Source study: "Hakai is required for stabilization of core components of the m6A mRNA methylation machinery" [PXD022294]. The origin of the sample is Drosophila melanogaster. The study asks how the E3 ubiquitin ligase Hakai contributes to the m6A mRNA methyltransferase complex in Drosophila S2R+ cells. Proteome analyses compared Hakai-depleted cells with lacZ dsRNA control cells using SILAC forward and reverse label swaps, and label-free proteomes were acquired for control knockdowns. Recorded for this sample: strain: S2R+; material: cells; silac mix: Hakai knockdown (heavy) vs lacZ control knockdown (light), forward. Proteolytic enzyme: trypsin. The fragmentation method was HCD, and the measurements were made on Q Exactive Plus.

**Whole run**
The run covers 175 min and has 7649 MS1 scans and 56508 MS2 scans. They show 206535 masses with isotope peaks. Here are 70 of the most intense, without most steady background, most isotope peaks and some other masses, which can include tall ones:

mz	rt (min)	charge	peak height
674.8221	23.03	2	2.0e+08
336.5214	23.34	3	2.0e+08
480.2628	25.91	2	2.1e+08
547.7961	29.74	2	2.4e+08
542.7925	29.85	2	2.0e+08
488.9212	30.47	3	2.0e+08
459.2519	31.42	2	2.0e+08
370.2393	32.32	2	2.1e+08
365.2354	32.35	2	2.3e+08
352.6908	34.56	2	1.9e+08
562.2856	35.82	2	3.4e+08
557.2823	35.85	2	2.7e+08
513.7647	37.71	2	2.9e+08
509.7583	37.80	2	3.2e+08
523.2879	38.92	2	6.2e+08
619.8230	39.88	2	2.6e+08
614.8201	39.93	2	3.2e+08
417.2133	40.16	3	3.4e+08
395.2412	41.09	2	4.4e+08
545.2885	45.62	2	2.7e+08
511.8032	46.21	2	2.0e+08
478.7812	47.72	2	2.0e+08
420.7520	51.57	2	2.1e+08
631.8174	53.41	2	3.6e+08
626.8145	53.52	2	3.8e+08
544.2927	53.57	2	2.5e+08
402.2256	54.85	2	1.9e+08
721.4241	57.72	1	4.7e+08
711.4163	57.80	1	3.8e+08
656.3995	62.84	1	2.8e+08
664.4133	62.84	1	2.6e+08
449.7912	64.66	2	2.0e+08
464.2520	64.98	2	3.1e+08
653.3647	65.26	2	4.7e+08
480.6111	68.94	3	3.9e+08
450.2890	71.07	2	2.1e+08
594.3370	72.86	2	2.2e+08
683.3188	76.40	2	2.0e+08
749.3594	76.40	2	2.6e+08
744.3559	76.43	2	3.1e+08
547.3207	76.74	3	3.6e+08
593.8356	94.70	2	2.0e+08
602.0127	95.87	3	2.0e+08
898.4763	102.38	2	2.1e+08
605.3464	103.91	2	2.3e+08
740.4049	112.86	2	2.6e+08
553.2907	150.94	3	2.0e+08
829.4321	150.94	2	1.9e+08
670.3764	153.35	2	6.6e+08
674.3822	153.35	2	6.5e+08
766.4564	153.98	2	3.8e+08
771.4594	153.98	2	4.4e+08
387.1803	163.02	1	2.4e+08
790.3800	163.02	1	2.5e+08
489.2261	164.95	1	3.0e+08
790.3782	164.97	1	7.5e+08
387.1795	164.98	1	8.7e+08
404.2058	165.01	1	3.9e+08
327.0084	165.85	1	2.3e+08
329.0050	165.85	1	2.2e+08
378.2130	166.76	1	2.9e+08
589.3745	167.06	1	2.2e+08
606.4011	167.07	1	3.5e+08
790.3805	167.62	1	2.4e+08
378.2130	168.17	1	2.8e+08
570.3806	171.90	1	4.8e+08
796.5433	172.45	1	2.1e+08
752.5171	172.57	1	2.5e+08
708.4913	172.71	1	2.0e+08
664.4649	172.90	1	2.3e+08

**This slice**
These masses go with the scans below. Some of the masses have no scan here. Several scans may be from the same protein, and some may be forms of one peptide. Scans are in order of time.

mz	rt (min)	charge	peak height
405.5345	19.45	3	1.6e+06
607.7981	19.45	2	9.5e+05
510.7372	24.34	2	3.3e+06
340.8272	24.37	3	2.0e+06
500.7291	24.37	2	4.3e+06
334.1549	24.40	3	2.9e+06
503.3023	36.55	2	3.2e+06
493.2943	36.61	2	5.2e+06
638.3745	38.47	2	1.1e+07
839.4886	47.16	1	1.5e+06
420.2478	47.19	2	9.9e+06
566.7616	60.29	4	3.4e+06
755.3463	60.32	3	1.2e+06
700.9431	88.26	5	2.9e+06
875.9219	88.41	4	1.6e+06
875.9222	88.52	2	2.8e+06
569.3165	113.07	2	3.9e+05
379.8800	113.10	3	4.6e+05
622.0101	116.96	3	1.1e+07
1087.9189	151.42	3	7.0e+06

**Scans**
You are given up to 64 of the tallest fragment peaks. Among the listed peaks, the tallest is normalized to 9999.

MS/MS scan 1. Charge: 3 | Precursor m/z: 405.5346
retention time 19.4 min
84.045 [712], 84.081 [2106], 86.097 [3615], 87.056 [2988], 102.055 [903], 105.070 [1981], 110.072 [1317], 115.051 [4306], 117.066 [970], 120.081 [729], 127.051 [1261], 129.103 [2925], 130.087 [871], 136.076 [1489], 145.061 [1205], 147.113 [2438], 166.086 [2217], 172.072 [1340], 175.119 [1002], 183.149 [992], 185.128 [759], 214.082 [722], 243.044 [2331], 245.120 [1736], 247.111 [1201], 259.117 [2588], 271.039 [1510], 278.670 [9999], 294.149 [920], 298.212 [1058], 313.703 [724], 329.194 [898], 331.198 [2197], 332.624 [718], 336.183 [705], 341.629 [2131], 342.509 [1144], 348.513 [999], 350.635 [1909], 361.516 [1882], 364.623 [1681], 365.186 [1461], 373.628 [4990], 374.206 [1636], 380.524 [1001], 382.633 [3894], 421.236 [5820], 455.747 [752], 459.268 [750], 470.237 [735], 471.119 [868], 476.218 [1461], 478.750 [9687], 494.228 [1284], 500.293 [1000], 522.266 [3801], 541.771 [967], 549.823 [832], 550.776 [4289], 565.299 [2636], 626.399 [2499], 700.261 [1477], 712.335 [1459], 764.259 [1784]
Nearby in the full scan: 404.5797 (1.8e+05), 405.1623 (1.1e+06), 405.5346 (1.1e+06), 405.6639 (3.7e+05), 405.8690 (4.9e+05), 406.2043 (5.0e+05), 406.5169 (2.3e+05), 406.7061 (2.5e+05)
Peaks accounted for:
175.119: y1
329.194: y3
278.670: y5++
336.183: y6++
421.236: y8++
478.750: y9++
522.266: y10++
348.513: y10+++
550.776: y11++
115.051: b2
172.072: b3
470.237: y9-NH3++
541.771: y11-H2O++
87.056: a2
86.097: immonium L/I
Suggested sequence: GGGSN[Deamidated]GLDARPGR
Reliability: high, 99%
Lower-ranked matches: none found
From: U1 small nuclear ribonucleoprotein 70 kDa (snRNP-U1-70K, P17133)

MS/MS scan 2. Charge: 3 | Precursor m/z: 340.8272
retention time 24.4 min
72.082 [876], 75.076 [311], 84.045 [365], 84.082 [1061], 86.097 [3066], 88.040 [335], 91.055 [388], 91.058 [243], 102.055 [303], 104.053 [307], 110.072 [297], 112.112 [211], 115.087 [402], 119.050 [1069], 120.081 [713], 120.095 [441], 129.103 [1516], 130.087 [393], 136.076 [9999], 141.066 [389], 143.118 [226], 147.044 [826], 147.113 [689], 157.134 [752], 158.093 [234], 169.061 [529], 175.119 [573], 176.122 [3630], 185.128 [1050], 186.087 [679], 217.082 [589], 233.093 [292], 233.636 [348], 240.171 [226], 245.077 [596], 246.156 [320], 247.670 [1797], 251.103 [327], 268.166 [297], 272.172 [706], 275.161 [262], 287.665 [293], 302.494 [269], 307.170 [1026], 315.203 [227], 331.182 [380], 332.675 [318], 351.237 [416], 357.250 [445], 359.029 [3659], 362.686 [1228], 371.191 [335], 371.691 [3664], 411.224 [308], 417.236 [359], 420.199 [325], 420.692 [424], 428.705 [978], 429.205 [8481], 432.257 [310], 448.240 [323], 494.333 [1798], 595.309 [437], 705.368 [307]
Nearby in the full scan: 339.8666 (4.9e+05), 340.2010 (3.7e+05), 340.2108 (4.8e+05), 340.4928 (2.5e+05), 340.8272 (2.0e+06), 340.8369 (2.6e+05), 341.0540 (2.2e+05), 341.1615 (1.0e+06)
Peaks accounted for:
185.128: y1
351.237: y2
176.122: y2++
233.636: y3++
307.170: y4++
371.691: y5++
429.205: y6++
362.686: y5-H2O++
420.199: y6-H2O++
420.692: y6-NH3++
251.103: a2
217.082: int DE-CO
245.077: int DE
84.045: immonium E-H2O
88.040: immonium D
102.055: immonium E
120.081: immonium F
136.076: immonium Y
Suggested sequence: YDEFDR[Label:13C(6)15N(4)]R[Label:13C(6)15N(4)]
Reliability: high, 99%
Lower-ranked matches: none found
From: U1 small nuclear ribonucleoprotein 70 kDa (snRNP-U1-70K, P17133)

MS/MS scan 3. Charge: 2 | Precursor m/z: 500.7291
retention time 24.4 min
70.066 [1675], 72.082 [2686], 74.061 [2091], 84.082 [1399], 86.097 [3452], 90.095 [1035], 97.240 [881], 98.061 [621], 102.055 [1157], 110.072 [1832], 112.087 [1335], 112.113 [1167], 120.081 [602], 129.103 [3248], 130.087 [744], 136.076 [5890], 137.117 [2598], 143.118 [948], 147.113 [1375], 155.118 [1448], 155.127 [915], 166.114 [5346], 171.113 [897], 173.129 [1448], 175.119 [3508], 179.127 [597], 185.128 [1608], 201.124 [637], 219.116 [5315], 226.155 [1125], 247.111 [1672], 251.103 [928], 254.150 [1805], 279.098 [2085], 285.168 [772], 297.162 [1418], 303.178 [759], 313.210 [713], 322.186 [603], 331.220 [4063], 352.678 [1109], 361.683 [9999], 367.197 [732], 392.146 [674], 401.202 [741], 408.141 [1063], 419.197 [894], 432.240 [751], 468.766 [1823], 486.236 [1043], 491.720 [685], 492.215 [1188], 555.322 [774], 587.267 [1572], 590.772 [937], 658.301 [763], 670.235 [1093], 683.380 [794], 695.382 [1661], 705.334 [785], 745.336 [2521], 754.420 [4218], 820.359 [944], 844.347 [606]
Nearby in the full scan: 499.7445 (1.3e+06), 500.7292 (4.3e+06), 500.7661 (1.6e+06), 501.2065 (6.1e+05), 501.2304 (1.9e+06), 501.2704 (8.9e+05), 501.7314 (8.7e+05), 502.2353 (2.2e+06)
Compared with scan 2, this peptide measures about 20.02 Da lighter. Moved by the same mass, divided by the ion's charge: that scan's y2 to 331.220, y4++ to 297.162, y5++ to 361.683, y6++ to 419.197.
Peaks accounted for:
175.119: y1
331.220: y2
297.162: y4++
361.683: y5++
419.197: y6++
279.098: b2
408.141: b3
670.235: b5
313.210: y2-H2O
705.334: y5-NH3
352.678: y5-H2O++
820.359: y6-NH3
251.103: a2
491.720: precursor-H2O++
492.215: precursor-NH3++
392.146: int DEF
102.055: immonium E
112.087: immonium R-NH3
120.081: immonium F
136.076: immonium Y
Suggested sequence: YDEFDRR
Reliability: fairly high, 90%
Lower-ranked matches: none found
From: U1 small nuclear ribonucleoprotein 70 kDa (snRNP-U1-70K, P17133)

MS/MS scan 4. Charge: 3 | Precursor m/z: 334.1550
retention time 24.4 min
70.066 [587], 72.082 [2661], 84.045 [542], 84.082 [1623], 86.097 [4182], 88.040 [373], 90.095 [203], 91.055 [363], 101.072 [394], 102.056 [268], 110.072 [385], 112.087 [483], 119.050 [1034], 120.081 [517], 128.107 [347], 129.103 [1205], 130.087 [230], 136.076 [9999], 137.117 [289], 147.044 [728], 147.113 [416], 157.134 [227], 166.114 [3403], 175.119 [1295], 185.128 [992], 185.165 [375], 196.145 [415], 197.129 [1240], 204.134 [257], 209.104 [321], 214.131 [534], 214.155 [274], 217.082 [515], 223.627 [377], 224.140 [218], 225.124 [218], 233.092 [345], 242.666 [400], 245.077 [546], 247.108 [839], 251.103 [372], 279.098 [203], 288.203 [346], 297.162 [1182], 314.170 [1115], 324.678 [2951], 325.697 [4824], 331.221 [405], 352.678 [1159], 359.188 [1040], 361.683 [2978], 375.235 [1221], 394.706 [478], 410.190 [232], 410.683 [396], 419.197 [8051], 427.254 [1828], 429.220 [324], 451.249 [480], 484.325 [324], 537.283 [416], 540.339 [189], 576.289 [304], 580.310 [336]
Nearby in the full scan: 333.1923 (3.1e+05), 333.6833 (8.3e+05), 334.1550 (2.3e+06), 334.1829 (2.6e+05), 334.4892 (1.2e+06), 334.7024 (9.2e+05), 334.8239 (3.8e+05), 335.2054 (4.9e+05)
Same neutral mass as scan 3, in a different charge state and at about the same time. The peaks in common include that scan's b2, y1, y2, y4++, y5++ and y6++.
Peaks accounted for:
175.119: y1
331.221: y2
166.114: y2++
223.627: y3++
297.162: y4++
361.683: y5++
419.197: y6++
279.098: b2
429.220: y3-NH3
576.289: y4-NH3
352.678: y5-H2O++
410.190: y6-H2O++
410.683: y6-NH3++
251.103: a2
217.082: int DE-CO
245.077: int DE
84.045: immonium E-H2O
88.040: immonium D
102.056: immonium E
112.087: immonium R-NH3
120.081: immonium F
136.076: immonium Y
Suggested sequence: YDEFDRR
Reliability: high, 99%
Lower-ranked matches: none found
From: U1 small nuclear ribonucleoprotein 70 kDa (snRNP-U1-70K, P17133)

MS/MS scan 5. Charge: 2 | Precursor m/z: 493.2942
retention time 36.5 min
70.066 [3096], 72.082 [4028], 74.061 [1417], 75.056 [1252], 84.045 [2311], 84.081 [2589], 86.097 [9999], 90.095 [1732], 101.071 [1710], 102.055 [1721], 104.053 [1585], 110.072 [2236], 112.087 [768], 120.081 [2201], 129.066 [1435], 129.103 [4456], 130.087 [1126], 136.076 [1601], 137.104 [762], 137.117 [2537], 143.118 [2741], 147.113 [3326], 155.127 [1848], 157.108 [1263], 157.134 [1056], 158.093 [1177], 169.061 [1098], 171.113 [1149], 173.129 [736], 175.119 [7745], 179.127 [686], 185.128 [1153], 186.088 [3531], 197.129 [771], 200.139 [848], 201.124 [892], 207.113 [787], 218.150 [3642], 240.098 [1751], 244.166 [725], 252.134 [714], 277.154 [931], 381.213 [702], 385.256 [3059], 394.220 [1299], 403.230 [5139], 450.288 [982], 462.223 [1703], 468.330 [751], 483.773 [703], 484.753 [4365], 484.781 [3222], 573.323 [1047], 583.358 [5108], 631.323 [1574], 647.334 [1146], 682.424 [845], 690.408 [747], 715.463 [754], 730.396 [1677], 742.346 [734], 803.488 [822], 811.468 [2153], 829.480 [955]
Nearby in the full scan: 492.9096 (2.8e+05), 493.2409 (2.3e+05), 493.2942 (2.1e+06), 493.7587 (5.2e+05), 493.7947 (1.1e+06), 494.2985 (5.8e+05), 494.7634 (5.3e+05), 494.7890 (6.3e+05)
Peaks accounted for:
175.119: y1
403.230: y3
829.480: y7
468.330: b4
583.358: b5
682.424: b6
811.468: b7
157.108: y1-H2O
158.093: y1-NH3
484.781: precursor-NH3++
72.082: immonium V
84.045: immonium E-H2O
86.097: immonium L/I
102.055: immonium E
112.087: immonium R-NH3
Suggested sequence: RVLVDVER
Reliability: high, 98%
Lower-ranked matches: none found
From: U1 small nuclear ribonucleoprotein 70 kDa (snRNP-U1-70K, P17133)

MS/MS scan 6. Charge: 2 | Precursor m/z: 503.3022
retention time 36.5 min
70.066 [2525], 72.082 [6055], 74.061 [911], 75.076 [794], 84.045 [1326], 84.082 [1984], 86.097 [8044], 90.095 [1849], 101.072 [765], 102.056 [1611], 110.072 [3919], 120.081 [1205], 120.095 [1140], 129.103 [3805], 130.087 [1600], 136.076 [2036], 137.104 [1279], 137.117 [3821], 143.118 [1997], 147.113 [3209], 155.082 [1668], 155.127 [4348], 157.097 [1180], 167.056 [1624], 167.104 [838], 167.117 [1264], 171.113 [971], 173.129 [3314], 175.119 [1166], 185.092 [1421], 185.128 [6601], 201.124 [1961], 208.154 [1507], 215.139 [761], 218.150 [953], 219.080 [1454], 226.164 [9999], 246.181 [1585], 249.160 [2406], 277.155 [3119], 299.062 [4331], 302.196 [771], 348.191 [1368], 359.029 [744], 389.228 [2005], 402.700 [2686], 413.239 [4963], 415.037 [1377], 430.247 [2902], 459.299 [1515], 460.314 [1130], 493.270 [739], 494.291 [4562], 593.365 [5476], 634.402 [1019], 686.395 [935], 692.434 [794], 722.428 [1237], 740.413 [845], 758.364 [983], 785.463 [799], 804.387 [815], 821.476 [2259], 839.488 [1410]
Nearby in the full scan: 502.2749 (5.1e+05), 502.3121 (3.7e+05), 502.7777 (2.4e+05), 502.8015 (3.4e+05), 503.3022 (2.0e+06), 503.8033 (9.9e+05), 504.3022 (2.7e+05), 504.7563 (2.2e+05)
Peaks accounted for:
185.128: y1
413.239: y3
740.413: y6
839.488: y7
593.365: b5
692.434: b6
821.476: b7
167.117: y1-H2O
249.160: b2-NH3
72.082: immonium V
84.045: immonium E-H2O
86.097: immonium L/I
102.056: immonium E
Suggested sequence: R[Label:13C(6)15N(4)]VLVDVER[Label:13C(6)15N(4)]
Reliability: high, 99%
Lower-ranked matches: none found
From: U1 small nuclear ribonucleoprotein 70 kDa (snRNP-U1-70K, P17133)

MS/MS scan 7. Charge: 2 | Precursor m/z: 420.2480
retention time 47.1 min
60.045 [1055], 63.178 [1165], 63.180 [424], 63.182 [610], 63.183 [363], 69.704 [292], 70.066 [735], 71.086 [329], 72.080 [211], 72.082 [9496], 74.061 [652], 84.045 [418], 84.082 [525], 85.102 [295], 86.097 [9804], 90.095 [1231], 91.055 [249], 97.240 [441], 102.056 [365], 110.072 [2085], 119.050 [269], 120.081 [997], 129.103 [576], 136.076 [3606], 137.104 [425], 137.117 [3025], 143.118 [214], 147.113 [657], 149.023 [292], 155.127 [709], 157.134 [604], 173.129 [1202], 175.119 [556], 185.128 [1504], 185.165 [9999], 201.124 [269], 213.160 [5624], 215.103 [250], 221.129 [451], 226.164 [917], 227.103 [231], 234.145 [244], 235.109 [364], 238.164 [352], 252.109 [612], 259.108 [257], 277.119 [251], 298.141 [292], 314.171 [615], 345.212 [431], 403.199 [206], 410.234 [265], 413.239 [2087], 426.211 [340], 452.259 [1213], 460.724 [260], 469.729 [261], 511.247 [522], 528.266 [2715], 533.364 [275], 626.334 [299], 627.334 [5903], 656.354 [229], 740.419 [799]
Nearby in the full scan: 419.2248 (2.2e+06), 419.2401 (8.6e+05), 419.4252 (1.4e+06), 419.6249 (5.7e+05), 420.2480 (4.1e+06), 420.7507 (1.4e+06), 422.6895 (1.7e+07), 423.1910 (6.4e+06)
Compared with scan 6, this peptide measures about 166.11 Da lighter. The peaks in common include that scan's y1, y3 and y6.
Peaks accounted for:
185.128: y1
314.171: y2
413.239: y3
528.266: y4
627.334: y5
740.419: y6
213.160: b2
185.165: a2
215.103: int VD
72.082: immonium V
84.045: immonium E-H2O
86.097: immonium L/I
102.056: immonium E
Suggested sequence: VLVDVER[Label:13C(6)15N(4)]
Reliability: high, 99%
Lower-ranked matches: none found
From: U1 small nuclear ribonucleoprotein 70 kDa (snRNP-U1-70K, P17133)

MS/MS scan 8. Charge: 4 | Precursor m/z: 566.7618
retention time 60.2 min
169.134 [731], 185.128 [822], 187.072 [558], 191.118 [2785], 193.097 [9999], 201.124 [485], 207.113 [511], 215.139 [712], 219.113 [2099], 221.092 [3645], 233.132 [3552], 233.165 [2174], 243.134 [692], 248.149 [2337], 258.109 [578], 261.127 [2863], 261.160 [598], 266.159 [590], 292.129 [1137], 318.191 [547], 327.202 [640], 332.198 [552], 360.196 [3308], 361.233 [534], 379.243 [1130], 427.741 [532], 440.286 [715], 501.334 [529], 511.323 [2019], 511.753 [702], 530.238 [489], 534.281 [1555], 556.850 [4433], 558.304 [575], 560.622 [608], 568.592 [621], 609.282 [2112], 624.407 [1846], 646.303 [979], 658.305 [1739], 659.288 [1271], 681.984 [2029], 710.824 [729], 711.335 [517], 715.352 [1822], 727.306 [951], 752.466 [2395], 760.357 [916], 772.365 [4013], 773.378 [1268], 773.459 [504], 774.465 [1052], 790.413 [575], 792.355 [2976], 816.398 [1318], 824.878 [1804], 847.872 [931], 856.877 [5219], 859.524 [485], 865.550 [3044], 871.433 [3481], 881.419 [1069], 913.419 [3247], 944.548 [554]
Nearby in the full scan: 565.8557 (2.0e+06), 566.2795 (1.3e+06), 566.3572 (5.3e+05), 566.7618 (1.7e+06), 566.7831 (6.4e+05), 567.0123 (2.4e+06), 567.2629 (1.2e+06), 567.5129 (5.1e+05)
Peaks accounted for:
318.191: y2
646.303: y10++
710.824: y11++
792.355: y12++
856.877: y13++
913.419: y14++
609.282: y14+++
658.305: y15+++
681.984: y16+++
221.092: b2
292.129: b3
760.357: y12-CH4SO++
824.878: y13-CH4SO++
847.872: y13-H2O++
881.419: y14-CH4SO++
193.097: a2
332.198: int AFI
Suggested sequence: GYAFIEYEHER[Label:13C(6)15N(4)]DM[Oxidation]HAAYK[Label:13C(6)15N(2)]
Reliability: fairly high, 90%
Lower-ranked matches: none found
From: U1 small nuclear ribonucleoprotein 70 kDa (snRNP-U1-70K, P17133)

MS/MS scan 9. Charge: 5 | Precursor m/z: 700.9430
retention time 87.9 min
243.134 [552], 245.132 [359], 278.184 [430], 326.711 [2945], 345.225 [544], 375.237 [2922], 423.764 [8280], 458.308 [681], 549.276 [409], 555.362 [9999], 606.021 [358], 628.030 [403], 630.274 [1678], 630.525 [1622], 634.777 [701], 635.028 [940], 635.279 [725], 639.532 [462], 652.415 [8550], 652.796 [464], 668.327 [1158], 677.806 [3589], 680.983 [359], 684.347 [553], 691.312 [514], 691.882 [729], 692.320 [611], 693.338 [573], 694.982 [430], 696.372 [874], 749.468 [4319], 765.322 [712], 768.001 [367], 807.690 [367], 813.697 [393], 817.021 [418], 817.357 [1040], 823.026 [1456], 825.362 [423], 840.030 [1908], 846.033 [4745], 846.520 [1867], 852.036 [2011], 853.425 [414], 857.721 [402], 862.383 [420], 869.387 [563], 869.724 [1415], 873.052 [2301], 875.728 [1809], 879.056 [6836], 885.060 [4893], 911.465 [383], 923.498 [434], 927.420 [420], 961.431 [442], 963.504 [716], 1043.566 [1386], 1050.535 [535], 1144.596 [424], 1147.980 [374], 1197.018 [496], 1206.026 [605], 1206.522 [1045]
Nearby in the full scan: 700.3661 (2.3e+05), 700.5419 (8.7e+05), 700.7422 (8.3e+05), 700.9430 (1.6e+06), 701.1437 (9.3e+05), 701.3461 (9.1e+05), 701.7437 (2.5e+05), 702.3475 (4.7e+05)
Peaks accounted for:
345.225: y3
458.308: y4
555.362: y5
278.184: y5++
652.415: y6
326.711: y6++
749.468: y7
375.237: y7++
846.520: y8
423.764: y8++
243.134: b2
961.431: b16++
823.026: b20+++
852.036: b21+++
885.060: b22+++
Suggested sequence: EIDDEDEEKYRPPPAHHNM[Oxidation]FSVPPPPILGR at M+2
Reliability: medium, 80%
Lower-ranked matches: EIDDEDEEKYRPPPAHHN[Deamidated]M[Oxidation]FSVPPPPILGR at M+1 - very low, 10%
Either deamidation, or the instrument picked a heavier isotope.
From: U1 small nuclear ribonucleoprotein 70 kDa (snRNP-U1-70K, P17133)

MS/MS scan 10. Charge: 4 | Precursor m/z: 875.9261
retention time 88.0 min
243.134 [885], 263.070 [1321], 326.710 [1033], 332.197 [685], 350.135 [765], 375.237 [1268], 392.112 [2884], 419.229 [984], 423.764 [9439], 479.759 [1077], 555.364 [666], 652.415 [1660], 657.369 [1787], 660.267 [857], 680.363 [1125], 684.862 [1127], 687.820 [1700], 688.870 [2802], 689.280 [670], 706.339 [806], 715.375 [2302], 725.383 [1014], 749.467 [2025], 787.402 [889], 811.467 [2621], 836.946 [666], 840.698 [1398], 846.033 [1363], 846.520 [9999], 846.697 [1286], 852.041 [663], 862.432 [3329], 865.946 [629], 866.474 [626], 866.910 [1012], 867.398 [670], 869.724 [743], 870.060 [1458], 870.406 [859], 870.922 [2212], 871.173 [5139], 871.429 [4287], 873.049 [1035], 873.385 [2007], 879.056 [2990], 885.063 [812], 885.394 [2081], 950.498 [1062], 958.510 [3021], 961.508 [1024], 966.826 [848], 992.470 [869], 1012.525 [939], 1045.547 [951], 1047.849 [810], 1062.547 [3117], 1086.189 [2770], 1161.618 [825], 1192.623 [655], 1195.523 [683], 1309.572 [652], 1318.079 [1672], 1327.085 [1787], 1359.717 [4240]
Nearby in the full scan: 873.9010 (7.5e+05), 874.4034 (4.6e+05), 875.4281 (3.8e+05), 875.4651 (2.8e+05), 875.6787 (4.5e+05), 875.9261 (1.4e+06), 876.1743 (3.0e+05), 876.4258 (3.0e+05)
Peaks accounted for:
555.364: y5
652.415: y6
326.710: y6++
749.467: y7
375.237: y7++
846.520: y8
423.764: y8++
1047.849: y27+++
1086.189: y28+++
243.134: b2
852.041: b21+++
1327.085: b22++
885.063: b22+++
1318.079: b22-H2O++
870.922: precursor-H2O++++
871.173: precursor-NH3++++
871.429: precursor-NH3++++ 13C
885.394: b22+++ 13C
Suggested sequence: EIDDEDEEKYRPPPAHHNM[Oxidation]FSVPPPPILGR at M+2
Reliability: low, 55%
Lower-ranked matches: none found
From: U1 small nuclear ribonucleoprotein 70 kDa (snRNP-U1-70K, P17133), if the peptide is right

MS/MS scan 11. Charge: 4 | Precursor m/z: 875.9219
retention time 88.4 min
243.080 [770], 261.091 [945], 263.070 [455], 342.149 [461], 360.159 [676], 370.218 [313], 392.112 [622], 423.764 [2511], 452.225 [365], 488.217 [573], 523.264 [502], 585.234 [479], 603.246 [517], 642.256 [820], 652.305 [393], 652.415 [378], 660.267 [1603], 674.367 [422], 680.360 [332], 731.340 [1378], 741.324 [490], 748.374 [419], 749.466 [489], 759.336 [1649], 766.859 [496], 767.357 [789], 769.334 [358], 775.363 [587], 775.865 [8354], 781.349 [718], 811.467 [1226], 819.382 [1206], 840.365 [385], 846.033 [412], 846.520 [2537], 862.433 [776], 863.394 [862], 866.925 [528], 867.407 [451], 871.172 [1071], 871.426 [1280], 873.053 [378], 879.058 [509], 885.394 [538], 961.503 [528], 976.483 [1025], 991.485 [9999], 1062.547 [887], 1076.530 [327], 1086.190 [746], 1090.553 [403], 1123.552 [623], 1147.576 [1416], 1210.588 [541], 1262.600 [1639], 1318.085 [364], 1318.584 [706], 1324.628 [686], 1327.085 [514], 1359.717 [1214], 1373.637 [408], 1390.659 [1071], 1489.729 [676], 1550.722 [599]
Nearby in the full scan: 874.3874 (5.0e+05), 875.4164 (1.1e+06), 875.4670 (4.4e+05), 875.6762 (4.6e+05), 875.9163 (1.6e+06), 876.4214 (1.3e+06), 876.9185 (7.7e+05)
Peaks accounted for:
652.415: y6
749.466: y7
846.520: y8
423.764: y8++
885.394: b22+++
1318.584: b22-H2O++
871.172: precursor-H2O++++
871.426: precursor-H2O++++ 13C
Suggested sequence: EIDDEDEEKYRPPPAHHN[Deamidated]M[Oxidation]FSVPPPPILGR at M+1
Reliability: low, 40%
Lower-ranked matches: EIDDEDEEKYRPPPAHHNM[Oxidation]FSVPPPPILGR at M+2 - very low, 15%
Either deamidation, or the instrument picked a heavier isotope.
From: U1 small nuclear ribonucleoprotein 70 kDa (snRNP-U1-70K, P17133), if the peptide is right

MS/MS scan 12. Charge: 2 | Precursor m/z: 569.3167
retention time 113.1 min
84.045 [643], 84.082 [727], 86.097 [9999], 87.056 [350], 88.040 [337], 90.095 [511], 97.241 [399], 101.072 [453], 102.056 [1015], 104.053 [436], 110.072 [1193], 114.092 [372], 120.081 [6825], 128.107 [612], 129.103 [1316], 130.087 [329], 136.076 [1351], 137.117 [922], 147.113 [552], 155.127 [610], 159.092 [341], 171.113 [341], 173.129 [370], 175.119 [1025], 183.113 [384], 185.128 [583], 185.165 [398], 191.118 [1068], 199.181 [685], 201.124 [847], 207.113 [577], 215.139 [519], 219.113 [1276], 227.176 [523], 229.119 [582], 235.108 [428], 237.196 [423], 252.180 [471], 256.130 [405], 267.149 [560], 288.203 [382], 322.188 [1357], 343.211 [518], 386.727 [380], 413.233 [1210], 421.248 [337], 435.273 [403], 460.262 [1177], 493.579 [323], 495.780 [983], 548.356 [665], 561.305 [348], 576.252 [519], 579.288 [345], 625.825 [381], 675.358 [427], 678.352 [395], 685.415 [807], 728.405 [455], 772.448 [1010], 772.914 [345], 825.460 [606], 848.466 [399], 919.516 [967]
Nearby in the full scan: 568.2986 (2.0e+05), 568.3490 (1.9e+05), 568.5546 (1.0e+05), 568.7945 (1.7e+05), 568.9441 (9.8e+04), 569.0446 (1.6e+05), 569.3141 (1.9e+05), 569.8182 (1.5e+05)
Peaks accounted for:
175.119: y1
288.203: y2
435.273: y3
548.356: y4
685.415: y5
343.211: y5++
772.448: y6
386.727: y6++
919.516: y7
460.262: y7++
495.780: y8++
219.113: b2
191.118: a2
207.113: int FS-CO
235.108: int FS
86.097: immonium L/I
110.072: immonium H
120.081: immonium F
Suggested sequence: FAFSHLFLR
Reliability: high, 99%
Lower-ranked matches: none found
From: SD02261p (Trpml, Q9VW35)

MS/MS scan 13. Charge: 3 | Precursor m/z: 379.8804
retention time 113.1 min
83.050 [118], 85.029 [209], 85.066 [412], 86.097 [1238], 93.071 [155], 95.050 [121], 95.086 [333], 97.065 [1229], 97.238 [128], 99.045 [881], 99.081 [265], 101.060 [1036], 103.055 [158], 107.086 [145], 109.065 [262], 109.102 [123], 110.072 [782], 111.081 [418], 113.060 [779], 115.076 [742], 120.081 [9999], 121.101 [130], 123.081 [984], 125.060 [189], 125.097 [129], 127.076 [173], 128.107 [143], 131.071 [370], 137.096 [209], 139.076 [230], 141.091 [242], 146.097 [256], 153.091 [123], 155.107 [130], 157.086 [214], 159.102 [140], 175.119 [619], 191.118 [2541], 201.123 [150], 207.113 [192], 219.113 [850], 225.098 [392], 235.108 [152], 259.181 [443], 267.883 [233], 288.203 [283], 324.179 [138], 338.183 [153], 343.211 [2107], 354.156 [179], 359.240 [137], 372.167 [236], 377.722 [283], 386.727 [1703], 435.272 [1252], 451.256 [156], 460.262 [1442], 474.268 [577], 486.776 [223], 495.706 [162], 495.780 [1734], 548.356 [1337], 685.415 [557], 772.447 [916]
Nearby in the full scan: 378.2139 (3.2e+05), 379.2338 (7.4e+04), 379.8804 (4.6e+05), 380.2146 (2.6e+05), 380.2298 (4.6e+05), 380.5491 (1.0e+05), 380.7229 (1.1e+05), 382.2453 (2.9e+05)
The same neutral mass as scan 12, in a different charge state and at about the same time. The peaks in common include scan 12's y3, y4, y5, y5++, y6, y6++, y7++ and y8++.
Peaks accounted for:
175.119: y1
288.203: y2
435.272: y3
548.356: y4
685.415: y5
343.211: y5++
772.447: y6
386.727: y6++
460.262: y7++
495.780: y8++
219.113: b2
377.722: y6-H2O++
451.256: y7-H2O++
486.776: y8-H2O++
191.118: a2
338.183: a3
207.113: int FS-CO
225.098: int SH
235.108: int FS
354.156: int FSH-H2O
372.167: int FSH
86.097: immonium L/I
110.072: immonium H
120.081: immonium F
Suggested sequence: FAFSHLFLR
Reliability: high, 99%
Lower-ranked matches: none found
From: SD02261p (Trpml, Q9VW35)

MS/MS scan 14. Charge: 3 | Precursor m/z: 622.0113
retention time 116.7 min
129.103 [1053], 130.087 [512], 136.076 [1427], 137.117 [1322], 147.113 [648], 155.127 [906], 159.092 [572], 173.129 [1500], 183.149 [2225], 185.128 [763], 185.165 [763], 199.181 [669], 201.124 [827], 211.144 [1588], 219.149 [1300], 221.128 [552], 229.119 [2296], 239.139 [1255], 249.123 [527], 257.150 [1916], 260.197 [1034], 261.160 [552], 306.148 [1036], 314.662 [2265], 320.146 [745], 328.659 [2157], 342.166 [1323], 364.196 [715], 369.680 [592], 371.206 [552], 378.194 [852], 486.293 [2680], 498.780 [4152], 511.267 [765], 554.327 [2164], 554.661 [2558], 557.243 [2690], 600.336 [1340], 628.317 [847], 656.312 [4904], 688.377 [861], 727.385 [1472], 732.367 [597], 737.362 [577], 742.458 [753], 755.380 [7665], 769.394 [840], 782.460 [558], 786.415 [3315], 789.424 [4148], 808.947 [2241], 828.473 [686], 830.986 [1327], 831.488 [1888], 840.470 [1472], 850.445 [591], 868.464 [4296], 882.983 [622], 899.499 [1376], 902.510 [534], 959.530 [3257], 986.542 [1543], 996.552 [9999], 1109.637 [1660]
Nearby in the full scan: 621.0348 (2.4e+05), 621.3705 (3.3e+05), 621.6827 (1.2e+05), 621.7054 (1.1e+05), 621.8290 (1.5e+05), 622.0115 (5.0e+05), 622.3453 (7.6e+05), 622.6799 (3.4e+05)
Peaks accounted for: none
Suggested sequence: no reliable match

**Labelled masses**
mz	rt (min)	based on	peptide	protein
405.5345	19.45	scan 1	GGGSN[Deamidated]GLDARPGR	snRNP-U1-70K
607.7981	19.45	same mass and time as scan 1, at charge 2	GGGSN[Deamidated]GLDARPGR	snRNP-U1-70K
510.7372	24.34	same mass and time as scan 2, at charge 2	YDEFDR[Label:13C(6)15N(4)]R[Label:13C(6)15N(4)]	snRNP-U1-70K
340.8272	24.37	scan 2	YDEFDR[Label:13C(6)15N(4)]R[Label:13C(6)15N(4)]	snRNP-U1-70K
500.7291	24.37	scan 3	YDEFDRR	snRNP-U1-70K
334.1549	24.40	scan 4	YDEFDRR	snRNP-U1-70K
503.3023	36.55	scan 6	R[Label:13C(6)15N(4)]VLVDVER[Label:13C(6)15N(4)]	snRNP-U1-70K
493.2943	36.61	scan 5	RVLVDVER	snRNP-U1-70K
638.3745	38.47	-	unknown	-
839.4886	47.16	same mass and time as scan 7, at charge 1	VLVDVER[Label:13C(6)15N(4)]	snRNP-U1-70K
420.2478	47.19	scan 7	VLVDVER[Label:13C(6)15N(4)]	snRNP-U1-70K
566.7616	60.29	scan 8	GYAFIEYEHER[Label:13C(6)15N(4)]DM[Oxidation]HAAYK[Label:13C(6)15N(2)]	snRNP-U1-70K
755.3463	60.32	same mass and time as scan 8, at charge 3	GYAFIEYEHER[Label:13C(6)15N(4)]DM[Oxidation]HAAYK[Label:13C(6)15N(2)]	snRNP-U1-70K
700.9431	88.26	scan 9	EIDDEDEEKYRPPPAHHNM[Oxidation]FSVPPPPILGR at M+2 (uncertain)	snRNP-U1-70K
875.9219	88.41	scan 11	EIDDEDEEKYRPPPAHHN[Deamidated]M[Oxidation]FSVPPPPILGR at M+1 (only a guess)	snRNP-U1-70K, if the peptide is right
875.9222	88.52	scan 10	EIDDEDEEKYRPPPAHHNM[Oxidation]FSVPPPPILGR at M+2 (uncertain)	snRNP-U1-70K, if the peptide is right
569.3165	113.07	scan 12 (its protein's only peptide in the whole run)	FAFSHLFLR	Trpml (rests on one peptide)
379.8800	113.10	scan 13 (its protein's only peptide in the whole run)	FAFSHLFLR	Trpml (rests on one peptide)
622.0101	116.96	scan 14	unknown	-
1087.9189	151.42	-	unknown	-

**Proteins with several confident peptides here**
- Scans 1, 2, 3, 4, 5, 6, 7, 8 and 9: 6 peptides of U1 small nuclear ribonucleoprotein 70 kDa (snRNP-U1-70K, P17133). These scans cover residues 144-161, 172-179, 237-249, 299-305 and 395-424 of its 448 residues. Scans 10 and 11 may belong here too.